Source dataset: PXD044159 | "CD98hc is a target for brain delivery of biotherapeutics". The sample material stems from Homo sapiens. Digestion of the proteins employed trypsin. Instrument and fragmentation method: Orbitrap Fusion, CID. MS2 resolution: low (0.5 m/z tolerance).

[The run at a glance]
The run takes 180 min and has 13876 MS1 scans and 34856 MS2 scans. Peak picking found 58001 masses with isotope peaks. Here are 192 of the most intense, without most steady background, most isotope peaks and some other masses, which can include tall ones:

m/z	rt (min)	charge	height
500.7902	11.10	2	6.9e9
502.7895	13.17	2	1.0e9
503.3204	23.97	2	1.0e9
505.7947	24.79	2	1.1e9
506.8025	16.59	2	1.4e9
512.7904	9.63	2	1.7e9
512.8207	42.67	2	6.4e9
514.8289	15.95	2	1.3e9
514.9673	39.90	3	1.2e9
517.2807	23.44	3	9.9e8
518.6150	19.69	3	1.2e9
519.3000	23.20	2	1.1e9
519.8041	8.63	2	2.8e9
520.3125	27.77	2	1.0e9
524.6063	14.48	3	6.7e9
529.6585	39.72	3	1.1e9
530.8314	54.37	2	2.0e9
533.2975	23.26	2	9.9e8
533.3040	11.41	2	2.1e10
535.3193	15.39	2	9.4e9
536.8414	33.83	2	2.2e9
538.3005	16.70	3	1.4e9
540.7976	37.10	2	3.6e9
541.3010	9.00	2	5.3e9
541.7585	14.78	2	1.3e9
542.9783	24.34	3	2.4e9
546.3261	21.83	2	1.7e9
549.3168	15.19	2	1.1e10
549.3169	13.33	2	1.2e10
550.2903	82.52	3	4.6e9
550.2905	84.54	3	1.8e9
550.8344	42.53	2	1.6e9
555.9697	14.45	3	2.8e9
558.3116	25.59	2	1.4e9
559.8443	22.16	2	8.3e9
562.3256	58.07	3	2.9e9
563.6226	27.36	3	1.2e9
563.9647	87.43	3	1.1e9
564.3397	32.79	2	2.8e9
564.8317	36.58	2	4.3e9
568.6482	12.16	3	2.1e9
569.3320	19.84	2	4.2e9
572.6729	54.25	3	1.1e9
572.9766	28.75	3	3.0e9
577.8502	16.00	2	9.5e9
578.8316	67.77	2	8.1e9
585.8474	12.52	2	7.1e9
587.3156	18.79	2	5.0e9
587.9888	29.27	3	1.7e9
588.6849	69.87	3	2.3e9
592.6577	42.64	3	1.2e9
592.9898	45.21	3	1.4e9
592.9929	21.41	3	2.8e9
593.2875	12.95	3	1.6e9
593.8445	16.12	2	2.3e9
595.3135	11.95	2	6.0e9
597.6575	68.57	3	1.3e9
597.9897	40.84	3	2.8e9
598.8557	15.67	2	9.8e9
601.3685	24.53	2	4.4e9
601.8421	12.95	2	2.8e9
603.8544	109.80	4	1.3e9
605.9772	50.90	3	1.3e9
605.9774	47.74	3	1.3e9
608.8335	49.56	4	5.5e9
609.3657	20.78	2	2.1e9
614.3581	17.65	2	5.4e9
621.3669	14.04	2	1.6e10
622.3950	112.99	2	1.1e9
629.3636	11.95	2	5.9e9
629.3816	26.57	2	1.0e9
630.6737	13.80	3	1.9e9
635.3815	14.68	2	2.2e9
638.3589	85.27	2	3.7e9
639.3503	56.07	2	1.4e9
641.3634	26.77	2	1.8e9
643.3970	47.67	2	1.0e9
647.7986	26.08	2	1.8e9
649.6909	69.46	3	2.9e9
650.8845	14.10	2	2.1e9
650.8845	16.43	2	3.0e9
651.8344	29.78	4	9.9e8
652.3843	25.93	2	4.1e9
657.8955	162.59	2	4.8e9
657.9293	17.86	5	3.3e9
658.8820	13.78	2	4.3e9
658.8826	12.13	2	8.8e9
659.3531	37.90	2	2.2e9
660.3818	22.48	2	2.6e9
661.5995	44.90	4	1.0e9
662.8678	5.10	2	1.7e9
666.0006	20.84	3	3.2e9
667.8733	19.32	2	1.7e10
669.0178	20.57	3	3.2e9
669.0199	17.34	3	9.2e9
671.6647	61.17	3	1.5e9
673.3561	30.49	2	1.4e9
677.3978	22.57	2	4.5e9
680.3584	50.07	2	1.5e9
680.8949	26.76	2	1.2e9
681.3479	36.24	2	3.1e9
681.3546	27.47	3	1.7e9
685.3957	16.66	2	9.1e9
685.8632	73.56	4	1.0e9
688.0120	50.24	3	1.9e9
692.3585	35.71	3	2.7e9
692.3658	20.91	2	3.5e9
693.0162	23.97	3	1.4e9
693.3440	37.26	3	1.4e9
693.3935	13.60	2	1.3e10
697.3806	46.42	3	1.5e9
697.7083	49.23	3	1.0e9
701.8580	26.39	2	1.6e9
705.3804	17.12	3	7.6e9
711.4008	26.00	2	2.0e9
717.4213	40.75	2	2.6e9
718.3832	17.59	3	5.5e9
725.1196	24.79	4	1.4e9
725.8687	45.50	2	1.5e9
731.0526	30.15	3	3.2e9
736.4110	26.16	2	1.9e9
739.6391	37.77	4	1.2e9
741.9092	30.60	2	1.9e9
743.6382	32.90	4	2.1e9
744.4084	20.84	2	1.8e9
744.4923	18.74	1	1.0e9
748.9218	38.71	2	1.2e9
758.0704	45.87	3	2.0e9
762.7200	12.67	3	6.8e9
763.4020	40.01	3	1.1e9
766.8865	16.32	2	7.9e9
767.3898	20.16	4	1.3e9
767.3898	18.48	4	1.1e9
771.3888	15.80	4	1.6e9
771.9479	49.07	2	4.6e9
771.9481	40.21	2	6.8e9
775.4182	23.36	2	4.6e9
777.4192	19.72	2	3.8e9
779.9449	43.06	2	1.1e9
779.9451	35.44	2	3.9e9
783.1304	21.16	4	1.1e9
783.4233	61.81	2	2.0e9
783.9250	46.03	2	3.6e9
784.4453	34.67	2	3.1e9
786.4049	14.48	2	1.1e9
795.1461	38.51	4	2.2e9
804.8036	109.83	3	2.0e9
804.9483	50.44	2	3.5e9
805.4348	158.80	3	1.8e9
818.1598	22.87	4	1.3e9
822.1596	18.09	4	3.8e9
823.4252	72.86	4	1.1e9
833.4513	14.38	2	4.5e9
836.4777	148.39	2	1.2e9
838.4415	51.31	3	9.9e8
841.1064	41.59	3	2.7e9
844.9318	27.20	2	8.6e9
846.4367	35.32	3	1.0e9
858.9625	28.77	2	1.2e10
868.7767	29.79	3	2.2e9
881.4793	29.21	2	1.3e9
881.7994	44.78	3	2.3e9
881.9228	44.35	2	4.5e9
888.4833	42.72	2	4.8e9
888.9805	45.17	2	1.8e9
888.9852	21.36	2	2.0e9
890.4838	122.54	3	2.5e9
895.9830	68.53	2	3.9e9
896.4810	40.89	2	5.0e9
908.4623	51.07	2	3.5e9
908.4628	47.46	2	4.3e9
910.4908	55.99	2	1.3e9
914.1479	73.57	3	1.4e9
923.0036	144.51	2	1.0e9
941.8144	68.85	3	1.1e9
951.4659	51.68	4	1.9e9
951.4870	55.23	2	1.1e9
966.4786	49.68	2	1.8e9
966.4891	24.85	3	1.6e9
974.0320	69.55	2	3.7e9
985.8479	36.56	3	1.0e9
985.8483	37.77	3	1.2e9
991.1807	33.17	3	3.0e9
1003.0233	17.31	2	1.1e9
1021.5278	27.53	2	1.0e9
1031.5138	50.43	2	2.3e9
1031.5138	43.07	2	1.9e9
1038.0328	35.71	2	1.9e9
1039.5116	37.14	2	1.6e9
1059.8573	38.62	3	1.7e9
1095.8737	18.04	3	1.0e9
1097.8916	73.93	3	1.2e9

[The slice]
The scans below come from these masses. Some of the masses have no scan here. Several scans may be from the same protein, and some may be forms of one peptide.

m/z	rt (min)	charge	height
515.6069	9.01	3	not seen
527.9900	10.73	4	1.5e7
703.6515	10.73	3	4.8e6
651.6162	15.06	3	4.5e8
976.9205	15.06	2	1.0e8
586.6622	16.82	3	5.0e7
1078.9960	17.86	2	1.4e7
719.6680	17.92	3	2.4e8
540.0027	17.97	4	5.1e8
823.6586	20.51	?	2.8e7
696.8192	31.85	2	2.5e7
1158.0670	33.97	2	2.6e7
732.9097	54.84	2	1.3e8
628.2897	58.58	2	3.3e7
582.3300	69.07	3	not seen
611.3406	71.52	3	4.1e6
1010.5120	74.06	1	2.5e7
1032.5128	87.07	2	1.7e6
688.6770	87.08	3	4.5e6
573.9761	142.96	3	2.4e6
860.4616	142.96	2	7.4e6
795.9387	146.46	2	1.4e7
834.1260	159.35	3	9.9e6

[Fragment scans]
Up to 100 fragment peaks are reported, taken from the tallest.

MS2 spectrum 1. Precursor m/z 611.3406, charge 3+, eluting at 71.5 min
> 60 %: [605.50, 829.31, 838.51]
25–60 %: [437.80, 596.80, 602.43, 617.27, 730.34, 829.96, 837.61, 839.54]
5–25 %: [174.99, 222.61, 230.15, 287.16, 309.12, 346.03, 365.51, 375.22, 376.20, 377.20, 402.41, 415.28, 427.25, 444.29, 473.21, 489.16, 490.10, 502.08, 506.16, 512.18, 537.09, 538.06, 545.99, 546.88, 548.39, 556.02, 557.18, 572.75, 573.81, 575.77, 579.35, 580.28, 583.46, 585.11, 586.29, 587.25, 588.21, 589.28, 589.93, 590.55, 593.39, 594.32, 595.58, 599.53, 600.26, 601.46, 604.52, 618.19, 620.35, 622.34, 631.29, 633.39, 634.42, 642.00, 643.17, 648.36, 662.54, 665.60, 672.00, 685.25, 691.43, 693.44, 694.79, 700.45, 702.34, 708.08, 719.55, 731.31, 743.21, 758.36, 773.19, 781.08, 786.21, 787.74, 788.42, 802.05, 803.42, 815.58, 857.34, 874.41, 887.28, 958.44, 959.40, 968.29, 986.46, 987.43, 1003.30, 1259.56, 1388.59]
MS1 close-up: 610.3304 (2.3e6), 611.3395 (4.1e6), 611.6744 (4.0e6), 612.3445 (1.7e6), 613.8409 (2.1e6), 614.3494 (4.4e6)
Fragment annotation: y1 (174.99) | y3 (444.29) | y3++ (222.61) | y4++ (287.16) | y5 (702.34) | y6 (803.42) | y7 (874.41) | y7++ (437.80) | y8 (1003.30) | y12++ (708.08) | y13++ (758.36) | b3 (489.16) | b4 (617.27) | b5 (730.34) | b6++ (415.28) | b7 (958.44) | b10 (1259.56) | b11 (1388.59) | b11++ (694.79) | y5-NH3 (685.25) | y7-NH3 (857.34) | y8-NH3 (986.46) | b4-NH3 (600.26) | b8-H2O++ or y13+++ (506.16) | b13++ or b6 (829.31) | prec-H2O+++ (605.50) | b3 isotope (490.10) | b4 isotope (618.19) | b5 isotope (731.31) | b7 isotope (959.40) | y8-NH3 isotope (987.43)
Sequence: [TMT6plex]-STAQLVEATEELRR [confident, 99%]
From: Laminin subunit beta-2 (LAMB2, P55268)

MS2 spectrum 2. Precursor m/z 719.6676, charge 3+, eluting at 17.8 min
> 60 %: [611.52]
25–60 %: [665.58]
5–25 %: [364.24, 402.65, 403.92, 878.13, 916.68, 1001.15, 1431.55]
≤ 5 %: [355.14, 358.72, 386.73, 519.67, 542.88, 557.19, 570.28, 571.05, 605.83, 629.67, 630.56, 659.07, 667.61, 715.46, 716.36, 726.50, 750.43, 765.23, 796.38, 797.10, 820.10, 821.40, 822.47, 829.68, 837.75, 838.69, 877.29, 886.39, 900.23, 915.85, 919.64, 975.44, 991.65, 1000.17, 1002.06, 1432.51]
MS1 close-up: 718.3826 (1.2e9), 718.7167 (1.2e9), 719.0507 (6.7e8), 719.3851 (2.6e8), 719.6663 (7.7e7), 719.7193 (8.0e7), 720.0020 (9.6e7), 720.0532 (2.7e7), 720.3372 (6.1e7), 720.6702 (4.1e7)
Fragment annotation: y7 (726.50) | b5 (821.40) | b11 (1431.55) | b14-H2O++ (877.29) | y12-H2O++ or y6-H2O (611.52) | b5 isotope (822.47) | b11 isotope (1432.51)
Sequence: [TMT6plex]-C[Carbamidomethyl]EAC[Carbamidomethyl]APGHFGDPSRPGGR [confident, 99%]
From: Laminin subunit beta-2 (LAMB2, P55268)

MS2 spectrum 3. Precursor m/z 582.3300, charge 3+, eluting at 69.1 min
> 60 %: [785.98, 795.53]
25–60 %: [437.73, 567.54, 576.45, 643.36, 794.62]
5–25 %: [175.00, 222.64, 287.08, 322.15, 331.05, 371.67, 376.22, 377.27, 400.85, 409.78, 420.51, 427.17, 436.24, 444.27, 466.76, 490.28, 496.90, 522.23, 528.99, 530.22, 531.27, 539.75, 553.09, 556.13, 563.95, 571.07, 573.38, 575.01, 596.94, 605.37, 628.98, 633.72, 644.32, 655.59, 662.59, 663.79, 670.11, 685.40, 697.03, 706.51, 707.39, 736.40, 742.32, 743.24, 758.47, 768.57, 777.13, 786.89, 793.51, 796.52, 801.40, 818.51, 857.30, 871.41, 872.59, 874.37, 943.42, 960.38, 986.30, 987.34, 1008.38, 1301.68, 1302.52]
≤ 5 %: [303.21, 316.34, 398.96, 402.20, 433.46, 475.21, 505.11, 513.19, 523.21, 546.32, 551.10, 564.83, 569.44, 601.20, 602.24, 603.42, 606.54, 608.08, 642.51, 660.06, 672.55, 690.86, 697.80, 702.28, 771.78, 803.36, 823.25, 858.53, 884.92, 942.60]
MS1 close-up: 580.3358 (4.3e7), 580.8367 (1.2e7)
Against scan 1, the neutral mass is about 87.03 Da lighter. The peaks in common include scan 1's y1, y3, y3++, y4++, y5, y6, y7 and y7++. Moved by the same mass, divided by the ion's charge: that scan's b4 to 530.22 (b3 here), b5 to 643.36 (b4 here), b6++ to 371.67 (b5++ here), b7 to 871.41 (b6 here), b11 to 1301.68 (b10 here).
Fragment annotation: y1 (175.00) | y3 (444.27) | y3++ (222.64) | y4 (573.38) | y4++ (287.08) | y5 (702.28) | y6 (803.36) | y7 (874.37) | y7++ (437.73) | b3 (530.22) | b4 (643.36) | b5 (742.32) | b5++ (371.67) | b6 (871.41) | b6++ (436.24) | b7 (942.60) | b8++ (522.23) | b10 (1301.68) | b12++ (785.98) | a1 (303.21) | prec-H2O+++ (576.45) | b3 isotope (531.27) | b4 isotope (644.32) | b6 isotope (872.59)
Sequence: [TMT6plex]-TAQLVEATEELRR [confident, 99%]
From: Laminin subunit beta-2 (LAMB2, P55268)

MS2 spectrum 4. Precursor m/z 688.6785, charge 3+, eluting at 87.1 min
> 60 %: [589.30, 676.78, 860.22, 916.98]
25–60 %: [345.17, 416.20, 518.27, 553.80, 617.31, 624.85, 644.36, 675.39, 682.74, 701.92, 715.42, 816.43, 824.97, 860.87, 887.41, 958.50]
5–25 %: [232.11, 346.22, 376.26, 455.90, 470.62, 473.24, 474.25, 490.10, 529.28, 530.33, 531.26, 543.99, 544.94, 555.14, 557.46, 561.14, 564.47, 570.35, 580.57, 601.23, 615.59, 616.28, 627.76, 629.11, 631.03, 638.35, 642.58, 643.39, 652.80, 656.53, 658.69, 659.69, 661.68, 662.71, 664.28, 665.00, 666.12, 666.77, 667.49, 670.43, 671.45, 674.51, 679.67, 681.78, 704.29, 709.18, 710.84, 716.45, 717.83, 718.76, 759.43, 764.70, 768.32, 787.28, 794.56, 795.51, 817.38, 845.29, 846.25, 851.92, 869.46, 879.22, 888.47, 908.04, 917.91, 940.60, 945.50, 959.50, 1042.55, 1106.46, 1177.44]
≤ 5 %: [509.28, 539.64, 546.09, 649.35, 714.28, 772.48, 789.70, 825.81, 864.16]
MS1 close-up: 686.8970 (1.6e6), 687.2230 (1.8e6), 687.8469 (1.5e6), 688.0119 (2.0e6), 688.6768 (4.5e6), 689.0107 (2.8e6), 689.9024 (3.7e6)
Fragment annotation: y2 (232.11) | y3 (345.17) | y4 (416.20) | y5 (529.28) | y6 (644.36) | y7 (715.42) | y8 (816.43) | y9 (887.41) | y10 (958.50) | y12++ (543.99) | b4 (617.31) | b5 (704.29) | b9 (1106.46) | b9++ (553.80) | b10 (1177.44) | b10++ (589.30) | b11++ (624.85) | b12++ (675.39) | b13++ (710.84) | b14++ (768.32) | b15++ (824.97) | b16++ (860.22) | b17++ (916.98) | b18++ (945.50) | y9-H2O (869.46) | b9-H2O++ (544.94) | b13-H2O++ (701.92) | b14-H2O++ (759.43) | b17-H2O++ (908.04) | prec-H2O+++ (682.74) | y7 isotope (716.45) | y8 isotope (817.38) | y9 isotope (888.47) | y10 isotope (959.50)
Sequence: [TMT6plex]-C[Carbamidomethyl]GGLSC[Carbamidomethyl]NGAAATADLALGR [confident, 99%]
From: Laminin subunit beta-2 (LAMB2, P55268)

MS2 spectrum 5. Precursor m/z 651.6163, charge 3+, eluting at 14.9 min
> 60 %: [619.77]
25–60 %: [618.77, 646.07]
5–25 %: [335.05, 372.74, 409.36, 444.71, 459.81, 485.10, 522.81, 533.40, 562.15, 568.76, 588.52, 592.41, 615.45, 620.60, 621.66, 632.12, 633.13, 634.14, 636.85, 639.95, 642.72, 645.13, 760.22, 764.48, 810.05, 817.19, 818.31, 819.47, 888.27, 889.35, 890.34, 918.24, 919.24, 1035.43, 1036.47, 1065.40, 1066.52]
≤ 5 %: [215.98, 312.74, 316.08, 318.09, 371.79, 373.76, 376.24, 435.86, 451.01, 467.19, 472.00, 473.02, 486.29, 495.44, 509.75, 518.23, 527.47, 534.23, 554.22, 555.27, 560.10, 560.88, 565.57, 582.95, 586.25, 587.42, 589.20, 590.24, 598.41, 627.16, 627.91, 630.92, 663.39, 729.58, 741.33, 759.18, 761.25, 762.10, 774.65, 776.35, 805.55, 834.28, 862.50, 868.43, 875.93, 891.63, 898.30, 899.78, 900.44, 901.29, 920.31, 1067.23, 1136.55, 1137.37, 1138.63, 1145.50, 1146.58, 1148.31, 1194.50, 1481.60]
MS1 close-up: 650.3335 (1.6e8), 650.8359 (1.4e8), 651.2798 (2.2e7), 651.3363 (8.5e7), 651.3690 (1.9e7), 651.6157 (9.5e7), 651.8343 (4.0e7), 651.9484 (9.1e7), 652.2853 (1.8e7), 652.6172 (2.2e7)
Fragment annotation: y2 (335.05) | y3 (472.00) | y4 (632.12) | y5 (760.22) | y6 (817.19) | y6++ (409.36) | y7 (918.24) | y7++ (459.81) | y8 (1065.40) | y8++ (533.40) | y9 (1194.50) | b3 (485.10) | b4 (645.13) | b5 (759.18) | b6 (888.27) | b6++ (444.71) | b7 (1035.43) | b8 (1136.55) | b8++ (568.76) | b11 (1481.60) | b3-H2O (467.19) | b4-H2O (627.16) | b3 isotope (486.29) | y4 isotope (633.13) | y5 isotope (761.25) | b7 isotope (1036.47) | y8 isotope (1066.52) | b8 isotope (1137.37)
Sequence: [TMT6plex]-GPTC[Carbamidomethyl]NEFTGQC[Carbamidomethyl]HC[Carbamidomethyl]R [confident, 99%]
From: Laminin subunit beta-2 (LAMB2, P55268)

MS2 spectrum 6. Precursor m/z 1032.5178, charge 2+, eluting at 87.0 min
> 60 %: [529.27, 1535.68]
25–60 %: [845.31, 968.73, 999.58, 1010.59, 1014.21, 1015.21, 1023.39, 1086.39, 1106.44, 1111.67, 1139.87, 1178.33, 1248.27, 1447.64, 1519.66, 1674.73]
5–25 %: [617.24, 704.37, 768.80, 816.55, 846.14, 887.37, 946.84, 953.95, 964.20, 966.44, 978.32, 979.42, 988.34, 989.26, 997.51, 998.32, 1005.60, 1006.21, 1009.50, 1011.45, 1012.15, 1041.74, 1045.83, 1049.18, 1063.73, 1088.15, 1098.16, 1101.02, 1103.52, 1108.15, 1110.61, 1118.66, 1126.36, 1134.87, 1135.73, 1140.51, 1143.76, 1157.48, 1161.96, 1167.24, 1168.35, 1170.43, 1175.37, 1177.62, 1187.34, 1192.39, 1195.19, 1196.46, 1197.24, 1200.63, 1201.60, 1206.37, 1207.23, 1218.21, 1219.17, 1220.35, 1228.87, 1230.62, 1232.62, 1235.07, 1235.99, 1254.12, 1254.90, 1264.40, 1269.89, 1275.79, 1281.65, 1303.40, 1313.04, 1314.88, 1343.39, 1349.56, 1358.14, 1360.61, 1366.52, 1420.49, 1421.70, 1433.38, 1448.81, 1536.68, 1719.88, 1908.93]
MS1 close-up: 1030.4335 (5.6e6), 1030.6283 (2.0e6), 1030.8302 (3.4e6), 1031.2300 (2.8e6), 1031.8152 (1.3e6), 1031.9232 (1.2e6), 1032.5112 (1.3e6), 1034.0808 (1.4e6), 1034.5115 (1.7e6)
The same neutral mass as scan 4, at another charge and at about the same time. The peaks in common include that scan's b4, b5, b9, y5 and y9.
Fragment annotation: y5 (529.27) | y9 (887.37) | y12 (1086.39) | y13 (1200.63) | y14 (1360.61) | y15 (1447.64) | y18 (1674.73) | b4 (617.24) | b5 (704.37) | b7 (978.32) | b9 (1106.44) | b12 (1349.56) | b13 (1420.49) | b14 (1535.68) | prec-H2O++ (1023.39) | b7 isotope (979.42) | y15 isotope (1448.81) | b14 isotope (1536.68)
Sequence: [TMT6plex]-C[Carbamidomethyl]GGLSC[Carbamidomethyl]NGAAATADLALGR [probable, 90%]
From: Laminin subunit beta-2 (LAMB2, P55268)

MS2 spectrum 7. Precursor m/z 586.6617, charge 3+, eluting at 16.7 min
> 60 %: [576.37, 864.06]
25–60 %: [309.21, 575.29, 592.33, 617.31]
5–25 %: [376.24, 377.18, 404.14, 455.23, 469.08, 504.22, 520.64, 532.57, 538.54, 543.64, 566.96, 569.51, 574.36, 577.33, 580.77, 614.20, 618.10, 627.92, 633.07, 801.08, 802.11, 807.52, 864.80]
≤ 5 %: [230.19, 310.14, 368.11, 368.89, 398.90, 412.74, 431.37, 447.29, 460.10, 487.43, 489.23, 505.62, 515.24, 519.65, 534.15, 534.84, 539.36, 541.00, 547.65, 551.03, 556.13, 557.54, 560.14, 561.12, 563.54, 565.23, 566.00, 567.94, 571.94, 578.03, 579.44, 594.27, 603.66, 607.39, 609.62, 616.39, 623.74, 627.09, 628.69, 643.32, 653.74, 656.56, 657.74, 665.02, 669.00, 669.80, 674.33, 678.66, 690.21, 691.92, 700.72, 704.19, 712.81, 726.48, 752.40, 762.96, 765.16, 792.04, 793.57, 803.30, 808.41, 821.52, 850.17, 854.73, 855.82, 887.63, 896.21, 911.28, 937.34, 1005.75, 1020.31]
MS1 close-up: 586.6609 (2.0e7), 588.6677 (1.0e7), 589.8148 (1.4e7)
Fragment annotation: y1 (376.24) | y2 (504.22) | y3 (575.29) | y4 (690.21) | y5 (821.52) | b7++ (534.84) | b8++ (592.33) | b9++ (627.92) | b10++ (691.92) | prec-H2O+++ (580.77)
Sequence: [TMT6plex]-HRTEALMDAQK[TMT6plex] [confident, 99%]
From: Laminin subunit beta-2 (LAMB2, P55268)

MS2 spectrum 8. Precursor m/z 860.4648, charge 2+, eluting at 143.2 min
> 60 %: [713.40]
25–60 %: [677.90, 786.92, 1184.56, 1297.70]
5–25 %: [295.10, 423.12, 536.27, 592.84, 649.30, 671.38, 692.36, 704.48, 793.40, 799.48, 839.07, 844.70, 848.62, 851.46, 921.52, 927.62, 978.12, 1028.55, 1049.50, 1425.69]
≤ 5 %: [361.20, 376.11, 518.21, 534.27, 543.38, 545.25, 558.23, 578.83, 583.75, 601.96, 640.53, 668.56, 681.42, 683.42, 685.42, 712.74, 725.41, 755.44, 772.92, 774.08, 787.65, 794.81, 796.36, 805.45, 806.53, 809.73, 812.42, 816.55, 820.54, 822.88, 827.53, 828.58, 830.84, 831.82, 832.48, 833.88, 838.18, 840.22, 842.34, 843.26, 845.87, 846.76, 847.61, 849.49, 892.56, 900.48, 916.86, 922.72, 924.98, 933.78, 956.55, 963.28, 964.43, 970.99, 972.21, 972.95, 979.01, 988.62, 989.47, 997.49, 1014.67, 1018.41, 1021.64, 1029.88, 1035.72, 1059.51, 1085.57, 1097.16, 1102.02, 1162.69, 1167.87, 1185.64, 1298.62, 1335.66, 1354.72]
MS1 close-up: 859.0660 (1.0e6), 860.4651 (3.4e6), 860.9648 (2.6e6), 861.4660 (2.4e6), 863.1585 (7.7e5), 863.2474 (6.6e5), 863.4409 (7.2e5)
Fragment annotation: y2 (295.10) | y4 (423.12) | y5 (536.27) | y7 (692.36) | y8 (793.40) | y9 (921.52) | y10 (1049.50) | y11 (1162.69) | b3 (558.23) | b4 (671.38) | b5 (799.48) | b6 (927.62) | b7 (1028.55) | b8 (1085.57) | b9 (1184.56) | b10 (1297.70) | b11 (1354.72) | b12 (1425.69) | y5-H2O (518.21) | prec-H2O++ (851.46) | b9 isotope (1185.64) | b10 isotope (1298.62)
Sequence: [TMT6plex]-AQELQQTGVLGAFE [confident, 99%]
From: Laminin subunit beta-2 (LAMB2, P55268)

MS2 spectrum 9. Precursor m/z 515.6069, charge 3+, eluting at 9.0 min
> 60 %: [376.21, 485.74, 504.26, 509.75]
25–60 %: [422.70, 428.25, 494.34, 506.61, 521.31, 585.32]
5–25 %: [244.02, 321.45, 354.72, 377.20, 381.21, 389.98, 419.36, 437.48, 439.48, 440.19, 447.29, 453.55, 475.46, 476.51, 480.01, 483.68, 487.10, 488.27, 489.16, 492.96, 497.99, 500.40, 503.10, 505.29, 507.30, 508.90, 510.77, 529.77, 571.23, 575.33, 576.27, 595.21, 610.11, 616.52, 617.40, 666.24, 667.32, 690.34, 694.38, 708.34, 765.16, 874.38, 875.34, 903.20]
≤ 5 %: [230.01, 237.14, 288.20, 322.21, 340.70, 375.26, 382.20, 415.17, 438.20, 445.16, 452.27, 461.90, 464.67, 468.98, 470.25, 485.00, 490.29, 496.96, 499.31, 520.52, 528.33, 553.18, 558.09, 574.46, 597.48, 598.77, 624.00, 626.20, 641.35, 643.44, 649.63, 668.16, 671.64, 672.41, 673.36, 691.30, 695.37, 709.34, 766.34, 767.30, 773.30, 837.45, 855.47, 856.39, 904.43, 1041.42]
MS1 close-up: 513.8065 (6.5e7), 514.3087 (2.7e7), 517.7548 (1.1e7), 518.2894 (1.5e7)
Compared with scan 7, the neutral mass is about 213.16 Da lighter. Recurring here: scan 7's y1, y2, y3 and y4. Moved by the same mass, divided by the ion's charge: that scan's b7++ to 428.25, b8++ to 485.74, b9++ to 521.31, b10++ to 585.32.
Fragment annotation: y1 (376.21) | y2 (504.26) | y3 (575.33) | y4 (690.34) | b5 (595.21) | b6 (708.34) | b7 (855.47) | b7++ (428.25) | b8++ (485.74) | b9 (1041.42) | b9++ (521.31) | b10++ (585.32) | y5++ or b7-H2O++ (419.36) | prec-H2O+++ (509.75) | y2 isotope (505.29) | y3 isotope (576.27) | b6 isotope (709.34)
Sequence: HRTEALM[Oxidation]DAQK[TMT6plex] [confident, 99%]
From: Laminin subunit beta-2 (LAMB2, P55268)

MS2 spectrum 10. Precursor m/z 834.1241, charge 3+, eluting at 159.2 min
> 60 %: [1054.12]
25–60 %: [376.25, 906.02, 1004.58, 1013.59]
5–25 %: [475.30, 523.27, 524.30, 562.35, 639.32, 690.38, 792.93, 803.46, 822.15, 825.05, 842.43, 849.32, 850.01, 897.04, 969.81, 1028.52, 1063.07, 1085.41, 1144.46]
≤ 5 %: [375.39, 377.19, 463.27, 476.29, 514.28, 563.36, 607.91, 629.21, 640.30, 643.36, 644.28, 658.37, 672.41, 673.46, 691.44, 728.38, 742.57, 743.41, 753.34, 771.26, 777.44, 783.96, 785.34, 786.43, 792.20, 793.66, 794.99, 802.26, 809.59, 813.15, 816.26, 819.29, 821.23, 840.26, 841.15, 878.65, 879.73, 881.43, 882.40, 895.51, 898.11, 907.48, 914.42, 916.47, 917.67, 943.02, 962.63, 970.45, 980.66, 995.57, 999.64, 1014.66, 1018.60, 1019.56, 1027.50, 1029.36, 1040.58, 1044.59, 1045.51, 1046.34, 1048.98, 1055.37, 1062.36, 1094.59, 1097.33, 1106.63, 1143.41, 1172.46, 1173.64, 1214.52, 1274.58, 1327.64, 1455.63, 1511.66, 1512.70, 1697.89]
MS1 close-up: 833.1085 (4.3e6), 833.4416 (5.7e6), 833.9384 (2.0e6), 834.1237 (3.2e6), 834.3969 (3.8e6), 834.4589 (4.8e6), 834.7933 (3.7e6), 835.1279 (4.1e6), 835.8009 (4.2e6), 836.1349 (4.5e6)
Fragment annotation: y1 (376.25) | y2 (475.30) | y3 (562.35) | y4 (690.38) | y5 (803.46) | y7++ (523.27) | b3 (514.28) | b4 (643.36) | b6 (842.43) | b8 (1085.41) | b9 (1214.52) | b9++ (607.91) | b10 (1327.64) | b11 (1455.63) | b11++ (728.38) | b12++ (792.93) | b13 (1697.89) | b13++ (849.32) | b14++ (906.02) | b15++ (969.81) | b16++ (1013.59) | b17++ (1063.07) | y4-H2O (672.41) | b5-H2O (753.34) | b16-H2O++ (1004.58) | b17-H2O++ (1054.12) | y1 isotope (377.19) | y2 isotope (476.29) | y3 isotope (563.36) | y4 isotope (691.44)
Sequence: [TMT6plex]-GQVEQAN[Deamidated]QELQELIQSVK[TMT6plex] [possible, 50%] or [TMT6plex]-GQVEQANQ[Deamidated]ELQELIQSVK[TMT6plex] [possible, 45%]
From: Laminin subunit beta-2 (LAMB2, P55268)

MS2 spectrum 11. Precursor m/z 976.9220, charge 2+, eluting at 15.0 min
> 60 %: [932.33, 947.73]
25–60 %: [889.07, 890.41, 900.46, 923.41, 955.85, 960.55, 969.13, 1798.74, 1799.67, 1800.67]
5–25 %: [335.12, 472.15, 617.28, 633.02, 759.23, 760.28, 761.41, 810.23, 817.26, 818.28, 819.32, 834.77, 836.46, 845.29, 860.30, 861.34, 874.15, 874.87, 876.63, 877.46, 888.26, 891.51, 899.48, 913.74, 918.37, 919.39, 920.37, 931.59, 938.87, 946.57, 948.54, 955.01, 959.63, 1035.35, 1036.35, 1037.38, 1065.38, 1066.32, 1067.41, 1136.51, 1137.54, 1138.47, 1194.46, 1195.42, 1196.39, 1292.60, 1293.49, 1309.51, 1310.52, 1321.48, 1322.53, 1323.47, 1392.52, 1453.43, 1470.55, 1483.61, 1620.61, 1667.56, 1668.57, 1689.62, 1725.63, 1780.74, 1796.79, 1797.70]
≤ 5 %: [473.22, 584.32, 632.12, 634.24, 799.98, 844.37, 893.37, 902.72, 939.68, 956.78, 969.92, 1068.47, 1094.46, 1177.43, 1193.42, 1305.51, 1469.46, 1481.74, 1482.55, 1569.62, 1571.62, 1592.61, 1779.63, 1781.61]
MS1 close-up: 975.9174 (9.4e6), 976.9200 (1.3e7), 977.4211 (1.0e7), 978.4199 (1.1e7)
Same neutral mass as scan 5, in a different charge state and at about the same time. Recurring here: that scan's y2, y3, y4, y5, y6, y7, y8 and y9.
Fragment annotation: y2 (335.12) | y3 (472.15) | y4 (632.12) | y5 (760.28) | y6 (817.26) | y7 (918.37) | y8 (1065.38) | y9 (1194.46) | y12 (1569.62) | b5 (759.23) | b6 (888.26) | b7 (1035.35) | b8 (1136.51) | b9 (1193.42) | b10 (1321.48) | b11 (1481.74) | y9-NH3 (1177.43) | a4 (617.28) | a6 (860.30) | b8 isotope (1137.54) | y9 isotope (1195.42) | b10 isotope (1322.53) | b11 isotope (1482.55)
Sequence: [TMT6plex]-GPTC[Carbamidomethyl]NEFTGQC[Carbamidomethyl]HC[Carbamidomethyl]R [probable, 90%]
From: Laminin subunit beta-2 (LAMB2, P55268)

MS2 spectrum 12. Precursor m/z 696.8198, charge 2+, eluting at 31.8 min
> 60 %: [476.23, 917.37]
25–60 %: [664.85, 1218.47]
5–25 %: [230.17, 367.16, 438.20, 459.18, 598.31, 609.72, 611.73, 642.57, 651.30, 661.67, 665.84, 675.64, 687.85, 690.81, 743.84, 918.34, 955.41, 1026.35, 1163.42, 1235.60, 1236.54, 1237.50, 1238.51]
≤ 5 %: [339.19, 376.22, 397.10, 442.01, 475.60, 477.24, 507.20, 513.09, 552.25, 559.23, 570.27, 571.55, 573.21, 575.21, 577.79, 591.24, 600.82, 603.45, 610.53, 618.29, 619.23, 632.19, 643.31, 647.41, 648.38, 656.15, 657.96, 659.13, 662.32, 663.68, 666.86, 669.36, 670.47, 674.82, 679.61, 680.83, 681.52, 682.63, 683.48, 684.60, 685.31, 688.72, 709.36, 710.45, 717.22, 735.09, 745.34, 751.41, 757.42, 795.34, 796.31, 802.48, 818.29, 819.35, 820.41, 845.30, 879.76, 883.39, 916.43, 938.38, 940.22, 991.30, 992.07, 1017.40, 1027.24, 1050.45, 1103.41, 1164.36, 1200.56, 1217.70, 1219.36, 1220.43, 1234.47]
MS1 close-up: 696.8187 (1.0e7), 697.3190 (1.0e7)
Fragment annotation: y3 (476.23) | y4 (591.24) | y5 (648.38) | y6 (795.34) | y7 (955.41) | y8 (1026.35) | b1 (367.16) | b2 (438.20) | b3 (598.31) | b4 (745.34) | b5 (802.48) | b6 (917.37) | b7 (1103.41) | b8 (1218.47) | y7-NH3 (938.38) | a1 (339.19) | prec-H2O++ (687.85) | y3 isotope (477.24) | y6 isotope (796.31) | b6 isotope (918.34) | y8 isotope (1027.24) | b8 isotope (1219.36)
Sequence: [TMT6plex]-HAC[Carbamidomethyl]FGDWDR [confident, 99%]
From: Laminin subunit beta-2 (LAMB2, P55268)

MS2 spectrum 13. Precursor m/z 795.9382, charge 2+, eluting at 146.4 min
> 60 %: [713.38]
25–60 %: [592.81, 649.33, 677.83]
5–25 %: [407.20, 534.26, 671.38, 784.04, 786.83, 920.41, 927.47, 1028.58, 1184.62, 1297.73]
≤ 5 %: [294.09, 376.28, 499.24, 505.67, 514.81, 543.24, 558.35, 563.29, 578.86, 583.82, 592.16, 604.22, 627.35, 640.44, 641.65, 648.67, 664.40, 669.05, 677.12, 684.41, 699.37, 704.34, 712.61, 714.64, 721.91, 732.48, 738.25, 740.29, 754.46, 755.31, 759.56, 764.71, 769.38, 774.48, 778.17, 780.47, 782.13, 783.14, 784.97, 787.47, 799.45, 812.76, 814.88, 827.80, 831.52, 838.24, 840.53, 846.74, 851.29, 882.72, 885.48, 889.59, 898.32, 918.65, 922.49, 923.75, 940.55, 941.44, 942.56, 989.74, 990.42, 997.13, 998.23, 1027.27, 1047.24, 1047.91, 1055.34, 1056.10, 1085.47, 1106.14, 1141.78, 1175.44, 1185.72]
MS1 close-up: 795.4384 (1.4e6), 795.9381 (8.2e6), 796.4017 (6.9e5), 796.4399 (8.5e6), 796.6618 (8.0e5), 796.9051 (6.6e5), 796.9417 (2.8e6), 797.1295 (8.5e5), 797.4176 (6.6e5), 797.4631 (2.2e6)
Against scan 8, the neutral mass is about 129.05 Da lighter. Shared peaks include that scan's b4, b5, b6, b7, b8, b9 and b10. Shifted by that mass: scan 8's y5 to 407.20 (y4 here), y7 to 563.29 (y6 here), y8 to 664.40 (y7 here), y10 to 920.41 (y9 here).
Fragment annotation: y4 (407.20) | y6 (563.29) | y7 (664.40) | y9 (920.41) | b4 (671.38) | b5 (799.45) | b6 (927.47) | b7 (1028.58) | b8 (1085.47) | b9 (1184.62) | b10 (1297.73) | y8-H2O (774.48) | prec-H2O++ (786.83) | b9 isotope (1185.72)
Sequence: [TMT6plex]-AQELQQTGVLGAF [confident, 99%]
From: Laminin subunit beta-2 (LAMB2, P55268)

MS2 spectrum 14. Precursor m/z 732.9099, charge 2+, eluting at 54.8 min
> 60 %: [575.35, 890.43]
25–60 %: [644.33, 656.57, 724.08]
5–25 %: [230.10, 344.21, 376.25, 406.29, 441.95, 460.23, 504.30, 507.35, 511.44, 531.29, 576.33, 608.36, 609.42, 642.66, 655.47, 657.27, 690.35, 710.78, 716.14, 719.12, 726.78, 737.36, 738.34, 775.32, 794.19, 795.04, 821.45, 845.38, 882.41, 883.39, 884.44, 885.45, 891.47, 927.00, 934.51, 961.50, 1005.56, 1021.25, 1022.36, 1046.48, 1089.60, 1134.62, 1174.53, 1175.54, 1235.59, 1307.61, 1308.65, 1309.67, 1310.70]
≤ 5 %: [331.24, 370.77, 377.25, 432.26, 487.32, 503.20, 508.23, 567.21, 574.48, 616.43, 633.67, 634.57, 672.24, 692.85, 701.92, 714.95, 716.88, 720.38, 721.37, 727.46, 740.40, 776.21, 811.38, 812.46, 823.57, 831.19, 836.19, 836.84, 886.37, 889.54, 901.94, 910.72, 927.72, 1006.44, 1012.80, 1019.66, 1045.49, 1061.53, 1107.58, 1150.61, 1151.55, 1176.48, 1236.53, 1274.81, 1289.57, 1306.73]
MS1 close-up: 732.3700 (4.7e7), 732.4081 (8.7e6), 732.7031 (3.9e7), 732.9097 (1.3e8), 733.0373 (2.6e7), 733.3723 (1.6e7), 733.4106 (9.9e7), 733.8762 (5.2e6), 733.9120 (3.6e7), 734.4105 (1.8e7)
Relative to scan 7, the neutral mass is about 293.16 Da lighter. Shared peaks include scan 7's y1, y2, y3, y4 and y5.
Fragment annotation: y1 (376.25) | y2 (504.30) | y3 (575.35) | y4 (690.35) | y5 (821.45) | y6 (934.51) | y7 (1005.56) | y8 (1134.62) | b1 (331.24) | b2 (460.23) | b3 (531.29) | b4 (644.33) | b5 (775.32) | b6 (890.43) | b7 (961.50) | b8 (1089.60) | y2-NH3 (487.32) | a2 (432.26) | a8 (1061.53) | prec-H2O++ (724.08) | y1 isotope (377.25) | y3 isotope (576.33) | b5 isotope (776.21) | b6 isotope (891.47) | y7 isotope (1006.44)
Sequence: [TMT6plex]-TEALMDAQK[TMT6plex] [confident, 99%]
From: Laminin subunit beta-2 (LAMB2, P55268)

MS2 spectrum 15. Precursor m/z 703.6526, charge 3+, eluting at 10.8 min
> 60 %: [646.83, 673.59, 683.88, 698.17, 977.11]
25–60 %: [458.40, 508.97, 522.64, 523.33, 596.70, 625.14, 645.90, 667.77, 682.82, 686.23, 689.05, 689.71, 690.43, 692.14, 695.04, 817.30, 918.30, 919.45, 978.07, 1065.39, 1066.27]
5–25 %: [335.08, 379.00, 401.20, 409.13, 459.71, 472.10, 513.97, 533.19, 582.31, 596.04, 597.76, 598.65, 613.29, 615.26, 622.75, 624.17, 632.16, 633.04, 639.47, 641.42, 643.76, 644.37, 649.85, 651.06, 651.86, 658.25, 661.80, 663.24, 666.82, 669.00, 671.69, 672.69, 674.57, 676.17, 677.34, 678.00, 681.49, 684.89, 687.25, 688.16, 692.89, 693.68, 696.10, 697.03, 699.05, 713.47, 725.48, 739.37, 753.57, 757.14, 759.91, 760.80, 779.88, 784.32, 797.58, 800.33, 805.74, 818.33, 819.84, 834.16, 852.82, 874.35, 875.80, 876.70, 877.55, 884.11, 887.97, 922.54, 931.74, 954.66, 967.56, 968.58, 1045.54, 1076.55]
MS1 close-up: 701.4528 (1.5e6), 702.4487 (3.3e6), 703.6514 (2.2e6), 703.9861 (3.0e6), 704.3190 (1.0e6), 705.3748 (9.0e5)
Relative to scan 11, this peptide measures about 156.11 Da heavier. The peaks in common include scan 11's y2, y3, y4, y6, y7 and y8.
Fragment annotation: y2 (335.08) | y3 (472.10) | y4 (632.16) | y6 (817.30) | y7 (918.30) | y7++ (459.71) | y8 (1065.39) | y8++ (533.19) | b4 (641.42) | b6++ (458.40) | b7++ (522.64) | b8++ (596.70) | b9++ (646.83) | b11++ (739.37) | b13++ (887.97) | y6 isotope (818.33) | y8 isotope (1066.27)
Sequence: [TMT6plex]-RGPTC[Carbamidomethyl]NEFTGQC[Carbamidomethyl]HC[Carbamidomethyl]R [confident, 99%]
From: Laminin subunit beta-2 (LAMB2, P55268)

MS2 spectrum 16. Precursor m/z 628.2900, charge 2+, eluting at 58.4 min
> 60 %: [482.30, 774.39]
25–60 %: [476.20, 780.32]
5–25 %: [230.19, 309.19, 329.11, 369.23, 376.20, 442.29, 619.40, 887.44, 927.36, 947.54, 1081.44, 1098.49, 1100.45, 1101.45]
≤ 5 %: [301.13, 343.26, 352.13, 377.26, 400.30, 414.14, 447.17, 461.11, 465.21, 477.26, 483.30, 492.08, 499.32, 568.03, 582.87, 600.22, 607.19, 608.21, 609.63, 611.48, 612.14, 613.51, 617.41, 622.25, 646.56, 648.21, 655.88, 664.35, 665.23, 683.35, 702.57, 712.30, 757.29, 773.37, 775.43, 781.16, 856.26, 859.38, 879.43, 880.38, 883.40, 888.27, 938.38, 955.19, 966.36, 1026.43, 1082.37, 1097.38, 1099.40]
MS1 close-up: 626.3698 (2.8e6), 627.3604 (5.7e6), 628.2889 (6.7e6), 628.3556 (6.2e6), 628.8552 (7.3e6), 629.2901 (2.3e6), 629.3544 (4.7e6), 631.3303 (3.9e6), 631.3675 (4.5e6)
Against scan 12, this peptide measures about 137.06 Da lighter. The peaks in common include that scan's y3. Moved by the same mass: scan 12's b2 to 301.13 (b1 here), b3 to 461.11 (b2 here), b4 to 608.21 (b3 here), b6 to 780.32 (b5 here), b7 to 966.36 (b6 here).
Fragment annotation: y3 (476.20) | b1 (301.13) | b2 (461.11) | b3 (608.21) | b5 (780.32) | b6 (966.36) | b7 (1081.44) | prec-H2O++ (619.40) | y3 isotope (477.26) | b5 isotope (781.16) | b7 isotope (1082.37)
Sequence: [TMT6plex]-AC[Carbamidomethyl]FGDWDR [confident, 99%]
From: Laminin subunit beta-2 (LAMB2, P55268)

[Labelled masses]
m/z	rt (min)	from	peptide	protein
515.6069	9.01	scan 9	HRTEALM[Oxidation]DAQK[TMT6plex]	LAMB2
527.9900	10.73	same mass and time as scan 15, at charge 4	[TMT6plex]-RGPTC[Carbamidomethyl]NEFTGQC[Carbamidomethyl]HC[Carbamidomethyl]R	LAMB2
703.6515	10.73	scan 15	[TMT6plex]-RGPTC[Carbamidomethyl]NEFTGQC[Carbamidomethyl]HC[Carbamidomethyl]R	LAMB2
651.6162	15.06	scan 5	[TMT6plex]-GPTC[Carbamidomethyl]NEFTGQC[Carbamidomethyl]HC[Carbamidomethyl]R	LAMB2
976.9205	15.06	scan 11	[TMT6plex]-GPTC[Carbamidomethyl]NEFTGQC[Carbamidomethyl]HC[Carbamidomethyl]R	LAMB2
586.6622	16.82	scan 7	[TMT6plex]-HRTEALMDAQK[TMT6plex]	LAMB2
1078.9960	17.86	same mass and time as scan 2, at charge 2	[TMT6plex]-C[Carbamidomethyl]EAC[Carbamidomethyl]APGHFGDPSRPGGR	LAMB2
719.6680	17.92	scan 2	[TMT6plex]-C[Carbamidomethyl]EAC[Carbamidomethyl]APGHFGDPSRPGGR	LAMB2
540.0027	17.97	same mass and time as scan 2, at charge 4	[TMT6plex]-C[Carbamidomethyl]EAC[Carbamidomethyl]APGHFGDPSRPGGR	LAMB2
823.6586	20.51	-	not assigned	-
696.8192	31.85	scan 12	[TMT6plex]-HAC[Carbamidomethyl]FGDWDR	LAMB2
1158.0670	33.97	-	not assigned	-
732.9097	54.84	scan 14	[TMT6plex]-TEALMDAQK[TMT6plex]	LAMB2
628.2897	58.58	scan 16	[TMT6plex]-AC[Carbamidomethyl]FGDWDR	LAMB2
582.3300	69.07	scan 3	[TMT6plex]-TAQLVEATEELRR	LAMB2
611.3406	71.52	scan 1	[TMT6plex]-STAQLVEATEELRR	LAMB2
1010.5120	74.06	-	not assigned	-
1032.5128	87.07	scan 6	[TMT6plex]-C[Carbamidomethyl]GGLSC[Carbamidomethyl]NGAAATADLALGR	LAMB2
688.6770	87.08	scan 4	[TMT6plex]-C[Carbamidomethyl]GGLSC[Carbamidomethyl]NGAAATADLALGR	LAMB2
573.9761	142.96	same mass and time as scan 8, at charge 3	[TMT6plex]-AQELQQTGVLGAFE	LAMB2
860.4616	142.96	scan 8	[TMT6plex]-AQELQQTGVLGAFE	LAMB2
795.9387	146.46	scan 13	[TMT6plex]-AQELQQTGVLGAF	LAMB2
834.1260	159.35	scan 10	[TMT6plex]-GQVEQAN[Deamidated]QELQELIQSVK[TMT6plex] (site uncertain)	LAMB2

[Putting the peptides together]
- Scans 1, 2, 3, 4, 5, 6, 7, 8, 9, 10, 11, 12, 13, 14, 15 and 16: 13 peptides of Laminin subunit beta-2 (LAMB2, P55268). These scans cover residues 965-982, 1103-1117, 1191-1199, 1215-1228, 1254-1267, 1366-1376, 1437-1455 and 1503-1520 of its 1798 residues.